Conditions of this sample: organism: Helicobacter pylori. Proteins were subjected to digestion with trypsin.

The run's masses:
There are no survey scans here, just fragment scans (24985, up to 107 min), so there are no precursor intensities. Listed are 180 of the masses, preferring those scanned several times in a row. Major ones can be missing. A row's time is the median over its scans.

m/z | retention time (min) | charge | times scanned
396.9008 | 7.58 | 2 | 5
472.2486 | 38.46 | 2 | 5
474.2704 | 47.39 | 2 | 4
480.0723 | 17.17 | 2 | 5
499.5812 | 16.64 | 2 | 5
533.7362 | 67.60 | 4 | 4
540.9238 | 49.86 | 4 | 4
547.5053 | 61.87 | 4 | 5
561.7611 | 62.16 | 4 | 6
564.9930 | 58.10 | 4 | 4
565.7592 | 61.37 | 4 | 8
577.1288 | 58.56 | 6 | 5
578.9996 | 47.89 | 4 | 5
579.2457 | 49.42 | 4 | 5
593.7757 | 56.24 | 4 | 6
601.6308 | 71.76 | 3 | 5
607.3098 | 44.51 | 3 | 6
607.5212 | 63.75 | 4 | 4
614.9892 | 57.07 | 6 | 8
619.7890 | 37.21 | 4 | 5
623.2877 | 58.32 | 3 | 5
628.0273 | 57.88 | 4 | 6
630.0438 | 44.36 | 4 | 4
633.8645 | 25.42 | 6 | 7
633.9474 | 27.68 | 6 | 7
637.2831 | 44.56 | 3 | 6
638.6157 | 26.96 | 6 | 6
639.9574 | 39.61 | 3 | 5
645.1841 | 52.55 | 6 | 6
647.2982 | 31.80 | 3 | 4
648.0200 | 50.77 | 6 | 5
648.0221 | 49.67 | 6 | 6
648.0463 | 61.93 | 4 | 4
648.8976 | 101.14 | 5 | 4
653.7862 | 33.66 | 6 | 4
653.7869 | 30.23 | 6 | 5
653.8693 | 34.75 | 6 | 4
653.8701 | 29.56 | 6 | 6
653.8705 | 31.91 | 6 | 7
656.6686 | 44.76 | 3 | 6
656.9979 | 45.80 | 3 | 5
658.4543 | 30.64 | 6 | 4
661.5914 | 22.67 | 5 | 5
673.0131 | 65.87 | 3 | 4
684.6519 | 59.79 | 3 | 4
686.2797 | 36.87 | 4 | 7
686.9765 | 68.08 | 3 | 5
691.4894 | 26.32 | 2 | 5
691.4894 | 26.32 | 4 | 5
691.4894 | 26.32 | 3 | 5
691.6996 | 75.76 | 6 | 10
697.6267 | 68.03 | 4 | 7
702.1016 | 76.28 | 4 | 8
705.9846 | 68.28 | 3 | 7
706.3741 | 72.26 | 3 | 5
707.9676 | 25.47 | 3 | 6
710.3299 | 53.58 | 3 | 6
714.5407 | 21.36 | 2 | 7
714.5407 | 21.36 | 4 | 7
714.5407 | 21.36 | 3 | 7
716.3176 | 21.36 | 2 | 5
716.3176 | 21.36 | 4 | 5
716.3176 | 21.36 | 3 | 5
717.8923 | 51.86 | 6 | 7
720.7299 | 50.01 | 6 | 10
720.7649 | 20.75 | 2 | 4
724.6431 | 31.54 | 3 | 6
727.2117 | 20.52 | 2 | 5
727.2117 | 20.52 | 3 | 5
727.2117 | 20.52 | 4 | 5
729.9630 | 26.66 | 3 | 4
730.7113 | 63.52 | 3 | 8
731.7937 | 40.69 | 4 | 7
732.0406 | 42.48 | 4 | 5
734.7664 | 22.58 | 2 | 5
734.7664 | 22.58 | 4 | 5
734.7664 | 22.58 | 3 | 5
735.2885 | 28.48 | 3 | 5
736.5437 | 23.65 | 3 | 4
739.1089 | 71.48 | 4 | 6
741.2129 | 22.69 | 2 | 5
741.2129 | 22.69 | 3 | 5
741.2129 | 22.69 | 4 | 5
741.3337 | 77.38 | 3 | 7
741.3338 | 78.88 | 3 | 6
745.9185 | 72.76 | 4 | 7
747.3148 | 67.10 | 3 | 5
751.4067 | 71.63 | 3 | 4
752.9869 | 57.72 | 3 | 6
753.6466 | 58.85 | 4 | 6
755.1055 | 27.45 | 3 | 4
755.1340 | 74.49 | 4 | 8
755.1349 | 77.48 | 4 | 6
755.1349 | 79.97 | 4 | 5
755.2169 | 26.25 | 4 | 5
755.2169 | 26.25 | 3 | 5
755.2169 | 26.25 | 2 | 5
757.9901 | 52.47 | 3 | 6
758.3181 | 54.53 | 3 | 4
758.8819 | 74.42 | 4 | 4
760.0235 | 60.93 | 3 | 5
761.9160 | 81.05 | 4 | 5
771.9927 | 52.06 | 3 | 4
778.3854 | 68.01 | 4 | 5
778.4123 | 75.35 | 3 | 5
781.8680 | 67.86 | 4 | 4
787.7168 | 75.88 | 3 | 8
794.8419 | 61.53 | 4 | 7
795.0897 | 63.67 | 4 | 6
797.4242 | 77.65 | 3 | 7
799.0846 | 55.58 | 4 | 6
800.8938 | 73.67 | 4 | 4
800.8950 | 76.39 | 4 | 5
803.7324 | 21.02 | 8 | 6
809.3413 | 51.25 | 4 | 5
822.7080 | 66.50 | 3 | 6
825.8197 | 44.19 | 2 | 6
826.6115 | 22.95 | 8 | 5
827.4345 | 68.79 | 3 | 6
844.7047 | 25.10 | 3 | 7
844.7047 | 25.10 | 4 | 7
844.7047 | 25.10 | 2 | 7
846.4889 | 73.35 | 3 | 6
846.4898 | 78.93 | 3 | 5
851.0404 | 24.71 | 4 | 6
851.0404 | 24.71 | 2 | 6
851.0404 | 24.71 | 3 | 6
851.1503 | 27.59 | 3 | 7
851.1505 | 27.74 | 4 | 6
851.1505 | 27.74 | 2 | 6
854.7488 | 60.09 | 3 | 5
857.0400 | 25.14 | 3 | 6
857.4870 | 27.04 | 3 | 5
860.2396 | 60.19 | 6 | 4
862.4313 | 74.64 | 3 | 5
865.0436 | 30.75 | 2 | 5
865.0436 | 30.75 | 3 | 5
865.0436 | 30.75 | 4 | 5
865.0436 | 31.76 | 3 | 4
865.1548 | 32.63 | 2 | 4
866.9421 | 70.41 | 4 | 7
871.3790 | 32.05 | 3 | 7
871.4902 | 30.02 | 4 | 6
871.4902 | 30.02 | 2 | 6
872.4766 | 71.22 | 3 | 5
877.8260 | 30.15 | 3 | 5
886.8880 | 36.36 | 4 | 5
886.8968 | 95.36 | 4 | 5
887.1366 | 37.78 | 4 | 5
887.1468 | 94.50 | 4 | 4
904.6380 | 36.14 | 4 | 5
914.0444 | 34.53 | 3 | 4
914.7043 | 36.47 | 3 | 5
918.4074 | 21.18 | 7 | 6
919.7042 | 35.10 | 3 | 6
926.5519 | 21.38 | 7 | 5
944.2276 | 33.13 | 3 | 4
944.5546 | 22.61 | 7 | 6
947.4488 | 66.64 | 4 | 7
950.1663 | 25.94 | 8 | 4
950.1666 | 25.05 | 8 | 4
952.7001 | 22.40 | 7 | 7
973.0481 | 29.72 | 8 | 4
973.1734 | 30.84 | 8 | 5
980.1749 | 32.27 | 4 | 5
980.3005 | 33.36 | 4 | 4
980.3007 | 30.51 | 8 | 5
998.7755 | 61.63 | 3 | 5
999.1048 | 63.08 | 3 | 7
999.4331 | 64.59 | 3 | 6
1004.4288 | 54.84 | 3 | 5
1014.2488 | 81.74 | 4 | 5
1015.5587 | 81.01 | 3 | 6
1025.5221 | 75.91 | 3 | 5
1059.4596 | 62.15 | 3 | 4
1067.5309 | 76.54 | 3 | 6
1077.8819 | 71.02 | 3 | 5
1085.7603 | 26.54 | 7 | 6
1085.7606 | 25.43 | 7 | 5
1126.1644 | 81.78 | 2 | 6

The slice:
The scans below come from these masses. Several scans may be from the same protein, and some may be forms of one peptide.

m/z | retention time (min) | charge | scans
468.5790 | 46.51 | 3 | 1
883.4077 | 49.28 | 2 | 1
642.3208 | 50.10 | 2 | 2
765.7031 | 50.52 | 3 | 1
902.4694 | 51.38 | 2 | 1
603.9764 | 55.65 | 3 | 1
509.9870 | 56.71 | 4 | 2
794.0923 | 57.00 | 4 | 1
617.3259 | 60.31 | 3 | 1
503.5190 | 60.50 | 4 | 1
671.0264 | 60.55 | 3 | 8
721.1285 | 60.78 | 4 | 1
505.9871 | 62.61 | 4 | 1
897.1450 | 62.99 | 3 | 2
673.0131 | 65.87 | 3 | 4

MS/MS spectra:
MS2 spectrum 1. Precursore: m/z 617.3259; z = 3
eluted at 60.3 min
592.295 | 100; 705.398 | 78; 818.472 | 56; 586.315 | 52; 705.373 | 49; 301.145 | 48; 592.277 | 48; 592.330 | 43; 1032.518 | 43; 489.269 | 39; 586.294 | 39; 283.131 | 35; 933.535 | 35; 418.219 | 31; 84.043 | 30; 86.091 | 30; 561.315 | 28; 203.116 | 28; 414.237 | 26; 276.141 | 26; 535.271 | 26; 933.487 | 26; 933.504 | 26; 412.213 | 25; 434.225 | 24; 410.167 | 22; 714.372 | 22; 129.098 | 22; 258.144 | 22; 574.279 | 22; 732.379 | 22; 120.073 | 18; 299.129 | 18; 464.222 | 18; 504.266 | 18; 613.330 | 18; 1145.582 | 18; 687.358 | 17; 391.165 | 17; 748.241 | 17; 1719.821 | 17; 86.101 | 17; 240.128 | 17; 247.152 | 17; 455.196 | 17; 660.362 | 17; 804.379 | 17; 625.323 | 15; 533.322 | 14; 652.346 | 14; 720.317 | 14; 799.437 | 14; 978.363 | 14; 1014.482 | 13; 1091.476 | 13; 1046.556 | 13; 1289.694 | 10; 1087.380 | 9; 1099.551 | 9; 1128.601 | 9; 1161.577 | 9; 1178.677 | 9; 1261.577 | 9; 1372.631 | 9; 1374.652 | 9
Best match: ATQIFDQLDLIGTSAEK (very high)
Protein: a variant or close relative of Protein phosphatase CheZ (cheZ, O24976)
Fragment matches:
592.295	y6
818.472	y8
705.373	y7
301.145	b3
1032.518	b9
84.043	imm. E-H2O
414.237	b4
535.271	y5
933.487	y9
434.225	y4
258.144	y2-H2O
574.279	y6-H2O
1145.582	b10
687.358	y7-H2O
804.379	b7
1014.482	b9-H2O
1046.556	y10

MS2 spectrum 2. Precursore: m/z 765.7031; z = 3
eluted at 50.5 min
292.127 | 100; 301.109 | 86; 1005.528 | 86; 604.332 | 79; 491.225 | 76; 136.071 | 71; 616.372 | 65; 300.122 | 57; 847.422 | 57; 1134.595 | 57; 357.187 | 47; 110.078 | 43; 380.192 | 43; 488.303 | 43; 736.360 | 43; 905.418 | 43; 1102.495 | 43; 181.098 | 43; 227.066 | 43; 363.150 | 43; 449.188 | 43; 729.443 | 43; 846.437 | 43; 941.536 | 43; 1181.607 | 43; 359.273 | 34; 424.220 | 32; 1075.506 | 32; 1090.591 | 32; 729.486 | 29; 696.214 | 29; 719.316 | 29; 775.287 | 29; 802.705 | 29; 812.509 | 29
Best match: YQAQIDQDAQEEM(+15.99)IQEVLK (high)
Protein: a variant or close relative of Trigger factor (tig, P56420)
Fragment matches:
292.127	b2
1005.528	y8
491.225	b4
616.372	y5
488.303	y4
729.443	y6

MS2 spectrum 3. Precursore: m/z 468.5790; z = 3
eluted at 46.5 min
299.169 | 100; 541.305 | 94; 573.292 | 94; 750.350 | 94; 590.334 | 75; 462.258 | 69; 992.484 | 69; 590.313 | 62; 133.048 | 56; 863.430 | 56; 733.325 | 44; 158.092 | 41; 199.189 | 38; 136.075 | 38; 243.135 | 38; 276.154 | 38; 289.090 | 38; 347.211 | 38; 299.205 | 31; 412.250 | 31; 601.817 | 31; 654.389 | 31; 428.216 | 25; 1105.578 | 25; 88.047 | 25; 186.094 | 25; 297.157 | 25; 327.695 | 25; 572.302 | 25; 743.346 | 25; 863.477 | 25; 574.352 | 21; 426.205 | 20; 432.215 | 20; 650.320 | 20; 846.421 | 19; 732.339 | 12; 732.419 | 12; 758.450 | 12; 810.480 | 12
Best match: NAIIELC(+57.02)QSVEK (very high)
Protein: Heme oxygenase HugZ (hugZ, O25087)
Fragment matches:
299.169	b3
541.305	b5
573.292	y5-NH3
750.350	y6
462.258	y4
992.484	y8
590.313	y5
863.430	y7
733.325	y6-NH3
158.092	a2
243.135	int IE
276.154	y2
412.250	b4
654.389	b6
1105.578	y9
572.302	y5-H2O
432.215	y7++
732.339	y6-H2O

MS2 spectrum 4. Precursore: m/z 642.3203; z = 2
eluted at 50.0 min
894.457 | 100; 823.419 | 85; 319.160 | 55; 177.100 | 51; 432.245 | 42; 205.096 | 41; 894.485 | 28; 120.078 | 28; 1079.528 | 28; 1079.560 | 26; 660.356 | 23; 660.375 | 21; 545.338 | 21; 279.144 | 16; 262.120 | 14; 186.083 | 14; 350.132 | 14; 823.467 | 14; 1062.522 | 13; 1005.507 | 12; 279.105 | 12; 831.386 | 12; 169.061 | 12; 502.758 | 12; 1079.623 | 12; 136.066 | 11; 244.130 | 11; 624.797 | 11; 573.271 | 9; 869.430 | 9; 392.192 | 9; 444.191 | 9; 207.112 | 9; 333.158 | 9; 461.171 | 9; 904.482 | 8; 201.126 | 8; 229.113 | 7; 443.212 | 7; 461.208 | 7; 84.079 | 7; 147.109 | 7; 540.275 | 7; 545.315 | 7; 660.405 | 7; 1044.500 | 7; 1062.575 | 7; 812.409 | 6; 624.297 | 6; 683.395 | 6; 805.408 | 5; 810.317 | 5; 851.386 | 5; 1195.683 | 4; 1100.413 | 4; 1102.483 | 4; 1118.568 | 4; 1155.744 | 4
Best match: GFGQAYDILGDK (very high)
Protein: Heme oxygenase HugZ (hugZ, O25087)
Fragment matches:
894.457	y8
823.419	y7
319.160	y3
177.100	a2
432.245	y4
205.096	b2
1079.528	y10
660.356	y6
545.338	y5
262.120	b3
350.132	int AYD
1062.522	y10-NH3
1005.507	y9-NH3
502.758	y9-H2O++
244.130	y2-H2O
444.191	b5-NH3
333.158	int FGQ
443.212	b5-H2O
461.208	b5
540.275	y10++
805.408	y7-H2O

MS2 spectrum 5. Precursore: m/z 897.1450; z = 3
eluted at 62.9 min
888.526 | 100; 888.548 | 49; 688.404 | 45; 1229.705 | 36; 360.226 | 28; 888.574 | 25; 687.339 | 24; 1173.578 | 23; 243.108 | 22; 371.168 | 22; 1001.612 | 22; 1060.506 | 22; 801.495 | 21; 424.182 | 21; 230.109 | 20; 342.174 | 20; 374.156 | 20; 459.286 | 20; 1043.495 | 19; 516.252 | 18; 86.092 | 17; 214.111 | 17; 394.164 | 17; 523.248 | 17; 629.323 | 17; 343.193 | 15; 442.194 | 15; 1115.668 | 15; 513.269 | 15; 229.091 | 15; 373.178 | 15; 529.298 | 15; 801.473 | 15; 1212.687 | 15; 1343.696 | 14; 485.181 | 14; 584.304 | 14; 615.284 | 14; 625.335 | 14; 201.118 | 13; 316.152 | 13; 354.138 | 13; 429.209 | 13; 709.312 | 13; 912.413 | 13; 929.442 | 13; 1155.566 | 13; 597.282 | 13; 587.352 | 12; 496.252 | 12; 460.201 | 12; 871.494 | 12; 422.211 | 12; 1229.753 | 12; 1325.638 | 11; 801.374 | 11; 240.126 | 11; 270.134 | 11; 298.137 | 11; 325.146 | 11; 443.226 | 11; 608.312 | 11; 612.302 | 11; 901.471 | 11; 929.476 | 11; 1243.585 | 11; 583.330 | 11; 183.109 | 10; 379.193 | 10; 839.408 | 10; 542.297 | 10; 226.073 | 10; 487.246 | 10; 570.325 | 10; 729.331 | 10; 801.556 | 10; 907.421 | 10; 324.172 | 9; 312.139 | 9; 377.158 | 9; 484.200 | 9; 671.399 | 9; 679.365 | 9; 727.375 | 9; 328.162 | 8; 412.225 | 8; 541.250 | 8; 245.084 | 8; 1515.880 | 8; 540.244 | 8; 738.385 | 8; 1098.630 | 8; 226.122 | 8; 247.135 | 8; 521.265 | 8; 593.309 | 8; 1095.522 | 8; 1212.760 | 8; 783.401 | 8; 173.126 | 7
Best match: SDLGSVQNQMISTVNNISITQVNVK (very high)
Protein: Flagellin A (flaA, P0A0S1)
Fragment matches:
888.526	y8
688.404	y6
1229.705	y11
360.226	y3
687.339	b7
1173.578	b11
371.168	int QNQ
1001.612	y9
459.286	y4
343.193	y3-NH3
442.194	b5-H2O
1115.668	y10
373.178	b4
801.473	y7
1212.687	y11-NH3
316.152	b3
912.413	b9-NH3
929.442	b9
1155.566	b11-H2O
587.352	y5
460.201	b5
871.494	y8-NH3
801.374	b8
298.137	b3-H2O
443.226	int TQVN
1243.585	b12-NH3
570.325	y5-NH3
328.162	int VNN
1098.630	y10-NH3

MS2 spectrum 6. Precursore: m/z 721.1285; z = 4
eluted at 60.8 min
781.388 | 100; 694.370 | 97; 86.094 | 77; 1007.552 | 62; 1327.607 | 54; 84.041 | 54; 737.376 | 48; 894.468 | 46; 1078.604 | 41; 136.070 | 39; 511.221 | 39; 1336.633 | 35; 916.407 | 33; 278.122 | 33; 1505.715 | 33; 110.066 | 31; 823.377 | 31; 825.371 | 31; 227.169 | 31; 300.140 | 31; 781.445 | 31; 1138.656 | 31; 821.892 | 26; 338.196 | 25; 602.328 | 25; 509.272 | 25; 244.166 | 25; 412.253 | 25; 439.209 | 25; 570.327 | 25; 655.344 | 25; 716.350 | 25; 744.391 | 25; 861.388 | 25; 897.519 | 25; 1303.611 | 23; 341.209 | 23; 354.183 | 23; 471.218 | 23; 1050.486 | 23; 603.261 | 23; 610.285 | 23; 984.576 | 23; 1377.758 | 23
Best match: LIQGLDNIGNTTTYNGQALLSGQFTNK (low)
Protein: Flagellin A (flaA, P0A0S1), if the peptide is right
Fragment matches:
781.388	y7
1007.552	y9
737.376	b7-NH3
894.468	y8
1078.604	y10
509.272	y4
412.253	b4

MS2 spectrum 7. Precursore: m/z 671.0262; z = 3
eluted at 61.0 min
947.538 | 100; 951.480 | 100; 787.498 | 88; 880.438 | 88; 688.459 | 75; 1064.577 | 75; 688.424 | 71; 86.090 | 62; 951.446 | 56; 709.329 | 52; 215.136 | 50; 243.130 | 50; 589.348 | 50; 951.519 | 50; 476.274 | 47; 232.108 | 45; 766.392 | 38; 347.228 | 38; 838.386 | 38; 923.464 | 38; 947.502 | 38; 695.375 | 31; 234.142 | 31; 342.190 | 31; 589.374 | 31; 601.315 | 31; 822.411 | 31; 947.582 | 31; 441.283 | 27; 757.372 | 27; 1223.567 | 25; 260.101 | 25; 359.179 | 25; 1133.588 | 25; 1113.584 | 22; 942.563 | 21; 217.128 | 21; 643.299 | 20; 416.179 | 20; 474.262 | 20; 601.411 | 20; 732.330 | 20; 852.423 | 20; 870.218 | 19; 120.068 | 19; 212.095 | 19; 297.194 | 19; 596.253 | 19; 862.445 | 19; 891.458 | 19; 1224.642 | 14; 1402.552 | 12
Best match: LEISHDANALC(+57.02)VVIEISK (very high)
Protein: a variant or close relative of Inorganic pyrophosphatase (ppa, P56153)
Fragment matches:
947.538	y8
787.498	y7
880.438	b16-H2O++
688.424	y6
951.446	b9
215.136	a2
243.130	b2
589.348	y5
476.274	y4
347.228	y3
234.142	y2
474.262	y8++

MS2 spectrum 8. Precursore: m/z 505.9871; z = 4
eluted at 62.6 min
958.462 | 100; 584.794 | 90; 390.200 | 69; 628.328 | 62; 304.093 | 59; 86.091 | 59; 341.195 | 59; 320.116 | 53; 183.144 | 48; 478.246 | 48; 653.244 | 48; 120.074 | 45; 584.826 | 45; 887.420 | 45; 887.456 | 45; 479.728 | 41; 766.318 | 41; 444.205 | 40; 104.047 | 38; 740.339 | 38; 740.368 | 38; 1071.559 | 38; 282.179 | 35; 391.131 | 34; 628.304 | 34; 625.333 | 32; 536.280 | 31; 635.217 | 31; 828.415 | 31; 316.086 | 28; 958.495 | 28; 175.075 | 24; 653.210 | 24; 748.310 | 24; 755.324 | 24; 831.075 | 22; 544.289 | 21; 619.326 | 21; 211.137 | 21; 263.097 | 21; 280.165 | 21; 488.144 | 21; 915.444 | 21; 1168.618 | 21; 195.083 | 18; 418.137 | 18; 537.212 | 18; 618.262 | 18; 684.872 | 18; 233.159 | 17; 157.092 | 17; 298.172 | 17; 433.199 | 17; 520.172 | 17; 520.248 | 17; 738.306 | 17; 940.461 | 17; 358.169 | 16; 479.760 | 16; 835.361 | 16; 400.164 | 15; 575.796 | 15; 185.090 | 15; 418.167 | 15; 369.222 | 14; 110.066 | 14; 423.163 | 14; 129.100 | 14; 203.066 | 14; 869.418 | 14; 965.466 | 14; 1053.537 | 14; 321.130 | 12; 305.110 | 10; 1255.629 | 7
Best match: DSMGDFLSPIAFDFHHGK (very high)
Protein: a variant or close relative of Superoxide dismutase [Fe] (sodB, P43312)
Fragment matches:
958.462	y8
584.794	y10++
390.200	y10+++
304.093	int MGD
341.195	y3
478.246	y4
887.420	y7
479.728	y8++
766.318	b7
444.205	y7++
740.339	y6
282.179	int PIA
391.131	b4
628.304	y11++
536.280	y9++
635.217	b6-H2O
175.075	a2
748.310	b7-H2O
488.144	b5-H2O
738.306	a7
940.461	y8-H2O
575.796	y10-H2O++
203.066	b2
869.418	y7-H2O
1053.537	y9-H2O
1255.629	y11

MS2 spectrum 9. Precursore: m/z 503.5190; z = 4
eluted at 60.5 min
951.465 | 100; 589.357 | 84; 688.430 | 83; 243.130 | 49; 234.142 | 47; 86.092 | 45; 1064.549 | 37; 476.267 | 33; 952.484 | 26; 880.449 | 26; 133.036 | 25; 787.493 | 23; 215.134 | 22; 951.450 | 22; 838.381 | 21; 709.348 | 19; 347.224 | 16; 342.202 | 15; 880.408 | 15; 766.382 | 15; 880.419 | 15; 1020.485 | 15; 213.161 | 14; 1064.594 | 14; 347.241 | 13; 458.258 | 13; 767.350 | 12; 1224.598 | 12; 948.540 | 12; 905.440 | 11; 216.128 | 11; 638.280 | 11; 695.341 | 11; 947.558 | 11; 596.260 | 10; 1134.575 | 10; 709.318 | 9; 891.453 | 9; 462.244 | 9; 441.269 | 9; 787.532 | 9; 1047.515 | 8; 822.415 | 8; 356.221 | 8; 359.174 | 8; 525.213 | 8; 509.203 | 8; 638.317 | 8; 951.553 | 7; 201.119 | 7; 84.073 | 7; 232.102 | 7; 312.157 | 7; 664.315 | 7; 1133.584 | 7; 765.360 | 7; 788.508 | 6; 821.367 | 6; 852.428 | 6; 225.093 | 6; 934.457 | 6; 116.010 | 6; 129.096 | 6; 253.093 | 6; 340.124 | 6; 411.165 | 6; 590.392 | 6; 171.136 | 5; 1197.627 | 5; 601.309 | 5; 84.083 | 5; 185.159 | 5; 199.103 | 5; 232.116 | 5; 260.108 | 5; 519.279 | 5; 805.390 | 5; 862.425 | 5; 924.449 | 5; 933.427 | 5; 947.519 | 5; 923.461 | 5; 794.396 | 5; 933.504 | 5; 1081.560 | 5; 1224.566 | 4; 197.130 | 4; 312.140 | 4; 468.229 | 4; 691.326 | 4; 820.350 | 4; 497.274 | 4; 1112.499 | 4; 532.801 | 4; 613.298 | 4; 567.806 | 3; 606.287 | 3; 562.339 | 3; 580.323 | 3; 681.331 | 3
Same neutral mass as scan 7, in a different charge state. Shared peaks include that scan's b9, y2, y3, y4, y5, y6, y7 and y8.
Best match: LEISHDANALC(+57.02)VVIEISK (very high)
Protein: a variant or close relative of Inorganic pyrophosphatase (ppa, P56153)
Fragment matches:
589.357	y5
688.430	y6
243.130	b2
234.142	y2
1064.549	b10
476.267	y4
880.449	b16-H2O++
787.493	y7
951.450	b9
347.224	y3
342.202	int VIE
766.382	b7
880.419	b8
458.258	y4-H2O
695.341	b6
441.269	int VVIE
1047.515	b10-NH3
356.221	b3
359.174	int C(+57.02)VV
340.124	int SHD
411.165	int SHDA
924.449	b17-NH3++
933.427	b9-H2O
947.519	y8
923.461	a9
1224.566	b11

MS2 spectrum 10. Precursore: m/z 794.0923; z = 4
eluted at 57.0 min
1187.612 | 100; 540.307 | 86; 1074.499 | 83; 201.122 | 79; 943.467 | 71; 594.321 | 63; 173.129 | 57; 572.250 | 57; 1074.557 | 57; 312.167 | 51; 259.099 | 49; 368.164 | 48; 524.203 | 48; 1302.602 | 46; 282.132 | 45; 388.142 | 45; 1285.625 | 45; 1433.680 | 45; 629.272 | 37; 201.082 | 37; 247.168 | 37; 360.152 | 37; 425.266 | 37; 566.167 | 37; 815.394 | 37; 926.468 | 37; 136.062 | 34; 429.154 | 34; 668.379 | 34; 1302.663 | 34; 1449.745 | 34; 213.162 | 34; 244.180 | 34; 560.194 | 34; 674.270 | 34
Best match: SIEEEATNC(+57.02)SDSSMQAMDIMQFQDIHR (high)
Protein: a variant or close relative of Protein phosphatase CheZ (cheZ, O24976)
Fragment matches:
1187.612	y9
1074.499	y8
201.122	b2
943.467	y7
173.129	a2
1302.602	y10
1285.625	y10-NH3
1433.680	y11
425.266	y3

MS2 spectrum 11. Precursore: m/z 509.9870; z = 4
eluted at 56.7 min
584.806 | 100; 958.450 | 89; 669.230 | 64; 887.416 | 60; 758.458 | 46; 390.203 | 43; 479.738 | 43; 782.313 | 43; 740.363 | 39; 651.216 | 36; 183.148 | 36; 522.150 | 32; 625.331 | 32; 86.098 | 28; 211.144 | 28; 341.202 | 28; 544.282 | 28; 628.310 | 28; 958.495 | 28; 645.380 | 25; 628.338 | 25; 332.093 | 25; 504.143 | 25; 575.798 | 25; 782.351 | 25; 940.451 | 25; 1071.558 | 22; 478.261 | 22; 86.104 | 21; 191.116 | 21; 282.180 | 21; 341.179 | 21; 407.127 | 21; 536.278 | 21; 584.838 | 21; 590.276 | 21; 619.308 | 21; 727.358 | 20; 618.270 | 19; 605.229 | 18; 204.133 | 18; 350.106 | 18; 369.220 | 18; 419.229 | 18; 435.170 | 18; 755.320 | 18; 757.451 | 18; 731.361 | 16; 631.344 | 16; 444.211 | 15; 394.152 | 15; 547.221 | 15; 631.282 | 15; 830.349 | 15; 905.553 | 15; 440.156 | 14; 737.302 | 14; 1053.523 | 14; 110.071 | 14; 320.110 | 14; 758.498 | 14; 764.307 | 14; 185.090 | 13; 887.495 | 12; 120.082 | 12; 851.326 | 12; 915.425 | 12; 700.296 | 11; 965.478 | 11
Relative to scan 8, this peptide measures about 16.00 Da heavier. Recurring here: that scan's y7, y7++, y8, y8++, y9++, y10++, y10+++ and y11++. Moved by the same mass: that scan's b4 to 407.127, b7 to 782.313.
Best match: DSM(+15.99)GDFLSPIAFDFHHGK (very high)
Protein: a variant or close relative of Superoxide dismutase [Fe] (sodB, P43312)
Fragment matches:
584.806	y10++
958.450	y8
669.230	b6
887.416	y7
390.203	y10+++
479.738	y8++
782.313	b7
740.363	y6
651.216	b6-H2O
522.150	b5
625.331	y5
86.098	imm. L/I
341.202	y3
544.282	y14+++
628.310	y11++
332.093	b3-H2O
504.143	b5-H2O
575.798	y10-H2O++
940.451	y8-H2O
1071.558	y9
478.261	y4
407.127	b4
536.278	y9++
619.308	y11-H2O++
605.229	b6-CH4SO
204.133	y2
350.106	b3
369.220	int SPIA
444.211	y7++
1053.523	y9-H2O
110.071	imm. H
764.307	b7-H2O
120.082	imm. F
851.326	b8-H2O

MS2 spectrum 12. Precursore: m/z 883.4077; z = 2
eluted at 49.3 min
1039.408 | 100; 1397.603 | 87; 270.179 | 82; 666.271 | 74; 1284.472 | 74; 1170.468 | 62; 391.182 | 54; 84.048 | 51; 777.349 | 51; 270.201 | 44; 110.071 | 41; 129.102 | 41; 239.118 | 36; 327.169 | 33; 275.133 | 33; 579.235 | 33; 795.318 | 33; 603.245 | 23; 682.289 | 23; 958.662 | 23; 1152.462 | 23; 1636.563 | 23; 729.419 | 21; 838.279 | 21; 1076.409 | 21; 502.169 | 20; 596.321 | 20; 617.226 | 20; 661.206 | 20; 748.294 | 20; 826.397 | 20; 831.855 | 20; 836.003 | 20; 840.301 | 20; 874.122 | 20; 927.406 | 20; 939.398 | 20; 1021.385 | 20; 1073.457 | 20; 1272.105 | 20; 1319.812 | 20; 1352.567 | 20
Best match: LVGVLNMEDESGMDEK (high)
Protein: Inorganic pyrophosphatase (ppa, P56153)
Fragment matches:
1039.408	y9
270.179	b3
666.271	y6
1284.472	y11
391.182	y3
129.102	y1-H2O
579.235	y5
795.318	y7
1021.385	y9-H2O

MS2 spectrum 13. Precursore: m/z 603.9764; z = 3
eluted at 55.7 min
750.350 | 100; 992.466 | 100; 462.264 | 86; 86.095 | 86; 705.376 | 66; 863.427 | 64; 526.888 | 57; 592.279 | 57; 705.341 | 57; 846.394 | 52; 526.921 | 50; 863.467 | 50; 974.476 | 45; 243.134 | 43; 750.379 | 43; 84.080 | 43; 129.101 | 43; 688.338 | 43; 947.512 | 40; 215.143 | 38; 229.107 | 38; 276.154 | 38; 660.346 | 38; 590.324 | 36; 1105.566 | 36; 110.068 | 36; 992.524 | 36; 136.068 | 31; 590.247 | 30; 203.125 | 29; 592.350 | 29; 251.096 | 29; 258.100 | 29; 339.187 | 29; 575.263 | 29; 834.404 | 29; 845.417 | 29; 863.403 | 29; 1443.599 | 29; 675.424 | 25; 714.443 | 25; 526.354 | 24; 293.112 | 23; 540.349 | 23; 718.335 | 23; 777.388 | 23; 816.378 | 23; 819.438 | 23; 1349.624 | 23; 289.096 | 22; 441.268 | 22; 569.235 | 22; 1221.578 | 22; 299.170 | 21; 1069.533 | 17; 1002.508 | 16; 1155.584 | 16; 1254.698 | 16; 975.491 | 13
Compared with scan 3, the neutral mass is about 406.19 Da heavier. Shared peaks include that scan's y2, y4, y5, y6, y7, y8 and y9.
Best match: DYKNAIIELC(+57.02)QSVEK (very high)
Protein: Heme oxygenase HugZ (hugZ, O25087)
Fragment matches:
750.350	y6
992.466	y8
462.264	y4
86.095	imm. L/I
863.427	y7
592.279	b5
846.394	y7-NH3
974.476	y8-H2O
84.080	imm. K-NH3
688.338	b6-NH3
276.154	y2
590.324	y5
1105.566	y9
845.417	y7-H2O
718.335	b12++

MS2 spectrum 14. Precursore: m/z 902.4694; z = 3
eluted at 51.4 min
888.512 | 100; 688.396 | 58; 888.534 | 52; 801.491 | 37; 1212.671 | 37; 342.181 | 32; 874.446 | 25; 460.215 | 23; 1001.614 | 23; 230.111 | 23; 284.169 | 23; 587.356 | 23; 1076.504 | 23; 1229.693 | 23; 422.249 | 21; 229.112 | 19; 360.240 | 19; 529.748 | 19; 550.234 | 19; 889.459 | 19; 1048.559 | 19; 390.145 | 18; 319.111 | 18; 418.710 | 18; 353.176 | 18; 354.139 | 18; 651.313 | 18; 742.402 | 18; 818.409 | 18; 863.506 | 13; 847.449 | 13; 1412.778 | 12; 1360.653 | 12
Compared with scan 5, the neutral mass is about 15.97 Da heavier. Recurring here: scan 5's y5, y6, y7, y8, y9 and y11.
Best match: SDLGSVQNQM(+15.99)ISTVNNISITQVNVK (high)
Protein: Flagellin A (flaA, P0A0S1)
Fragment matches:
888.512	y8
688.396	y6
801.491	y7
1212.671	y11-NH3
342.181	int VQN
460.215	b5
1001.614	y9
587.356	y5
1229.693	y11
390.145	int NQM(+15.99)
1412.778	y13-NH3

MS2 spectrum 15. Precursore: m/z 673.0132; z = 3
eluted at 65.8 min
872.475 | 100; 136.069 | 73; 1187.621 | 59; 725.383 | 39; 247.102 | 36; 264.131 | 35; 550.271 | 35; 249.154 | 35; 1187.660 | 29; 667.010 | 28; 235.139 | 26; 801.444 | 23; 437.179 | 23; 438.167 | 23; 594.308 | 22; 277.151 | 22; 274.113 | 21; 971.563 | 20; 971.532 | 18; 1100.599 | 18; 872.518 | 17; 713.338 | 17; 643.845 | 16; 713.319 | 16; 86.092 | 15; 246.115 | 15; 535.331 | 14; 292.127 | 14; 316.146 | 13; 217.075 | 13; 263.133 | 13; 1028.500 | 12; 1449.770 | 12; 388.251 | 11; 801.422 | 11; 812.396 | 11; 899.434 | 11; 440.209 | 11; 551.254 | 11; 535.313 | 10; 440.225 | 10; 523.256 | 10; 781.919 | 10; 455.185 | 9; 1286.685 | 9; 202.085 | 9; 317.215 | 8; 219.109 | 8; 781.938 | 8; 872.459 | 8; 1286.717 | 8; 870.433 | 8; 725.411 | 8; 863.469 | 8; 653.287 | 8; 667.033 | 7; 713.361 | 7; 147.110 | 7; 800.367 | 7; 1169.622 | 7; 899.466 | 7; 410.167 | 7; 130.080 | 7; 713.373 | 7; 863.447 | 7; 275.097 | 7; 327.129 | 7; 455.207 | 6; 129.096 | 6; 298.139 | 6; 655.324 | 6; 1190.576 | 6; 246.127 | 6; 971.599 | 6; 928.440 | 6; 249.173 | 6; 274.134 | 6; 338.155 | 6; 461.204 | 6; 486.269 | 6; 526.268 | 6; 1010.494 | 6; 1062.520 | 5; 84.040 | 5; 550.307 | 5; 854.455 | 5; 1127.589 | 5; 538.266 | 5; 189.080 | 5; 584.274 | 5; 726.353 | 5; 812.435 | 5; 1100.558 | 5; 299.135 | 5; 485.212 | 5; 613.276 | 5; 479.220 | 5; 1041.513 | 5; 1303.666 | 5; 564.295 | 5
Best match: QYYIYVSEVAEHFAGLK (very high)
Protein: Heme oxygenase HugZ (hugZ, O25087)
Fragment matches:
1187.621	y11
725.383	y13++
264.131	a2
550.271	b4-H2O
667.010	prec-H2O+++
437.179	b3-H2O
438.167	b3-NH3
594.308	y11++
971.532	y9
713.338	b5-H2O
643.845	y12++
535.331	y5
292.127	b2
388.251	y4
801.422	y7
812.396	b6-H2O
899.434	b7-H2O
551.254	b4-NH3
781.919	y14++
455.185	b3
1286.685	y12
317.215	y3
872.459	y8
147.110	y1
863.447	y15++
275.097	b2-NH3
486.269	y9++
854.455	y8-H2O
1100.558	y10
485.212	int AEHF

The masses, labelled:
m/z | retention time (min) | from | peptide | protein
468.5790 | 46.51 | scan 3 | NAIIELC(+57.02)QSVEK | hugZ
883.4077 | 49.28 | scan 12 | LVGVLNMEDESGMDEK | ppa
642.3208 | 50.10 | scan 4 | GFGQAYDILGDK | hugZ
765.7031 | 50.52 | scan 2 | YQAQIDQDAQEEM(+15.99)IQEVLK | a variant or close relative of tig
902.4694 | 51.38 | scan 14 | SDLGSVQNQM(+15.99)ISTVNNISITQVNVK | flaA
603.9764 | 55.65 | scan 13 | DYKNAIIELC(+57.02)QSVEK | hugZ
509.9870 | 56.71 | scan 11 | DSM(+15.99)GDFLSPIAFDFHHGK | a variant or close relative of sodB
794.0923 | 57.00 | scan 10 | SIEEEATNC(+57.02)SDSSMQAMDIMQFQDIHR | a variant or close relative of cheZ
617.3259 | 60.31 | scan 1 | ATQIFDQLDLIGTSAEK | a variant or close relative of cheZ
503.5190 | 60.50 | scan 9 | LEISHDANALC(+57.02)VVIEISK | a variant or close relative of ppa
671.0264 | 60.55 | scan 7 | LEISHDANALC(+57.02)VVIEISK | a variant or close relative of ppa
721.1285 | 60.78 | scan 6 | LIQGLDNIGNTTTYNGQALLSGQFTNK (uncertain) | flaA, if the peptide is right
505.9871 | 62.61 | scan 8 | DSMGDFLSPIAFDFHHGK | a variant or close relative of sodB
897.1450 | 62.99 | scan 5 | SDLGSVQNQMISTVNNISITQVNVK | flaA
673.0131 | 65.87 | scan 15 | QYYIYVSEVAEHFAGLK | hugZ

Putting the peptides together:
- Scans 1 and 10: 2 peptides of Protein phosphatase CheZ (cheZ, O24976) or of its close relatives.
- Scans 3, 4, 13 and 15: 4 peptides of Heme oxygenase HugZ (hugZ, O25087). These scans cover residues 66-80, 125-141 and 223-234 of its 251 residues.
- Scans 7, 9 and 12: 2 peptides of Inorganic pyrophosphatase (ppa, P56153) or of its close relatives.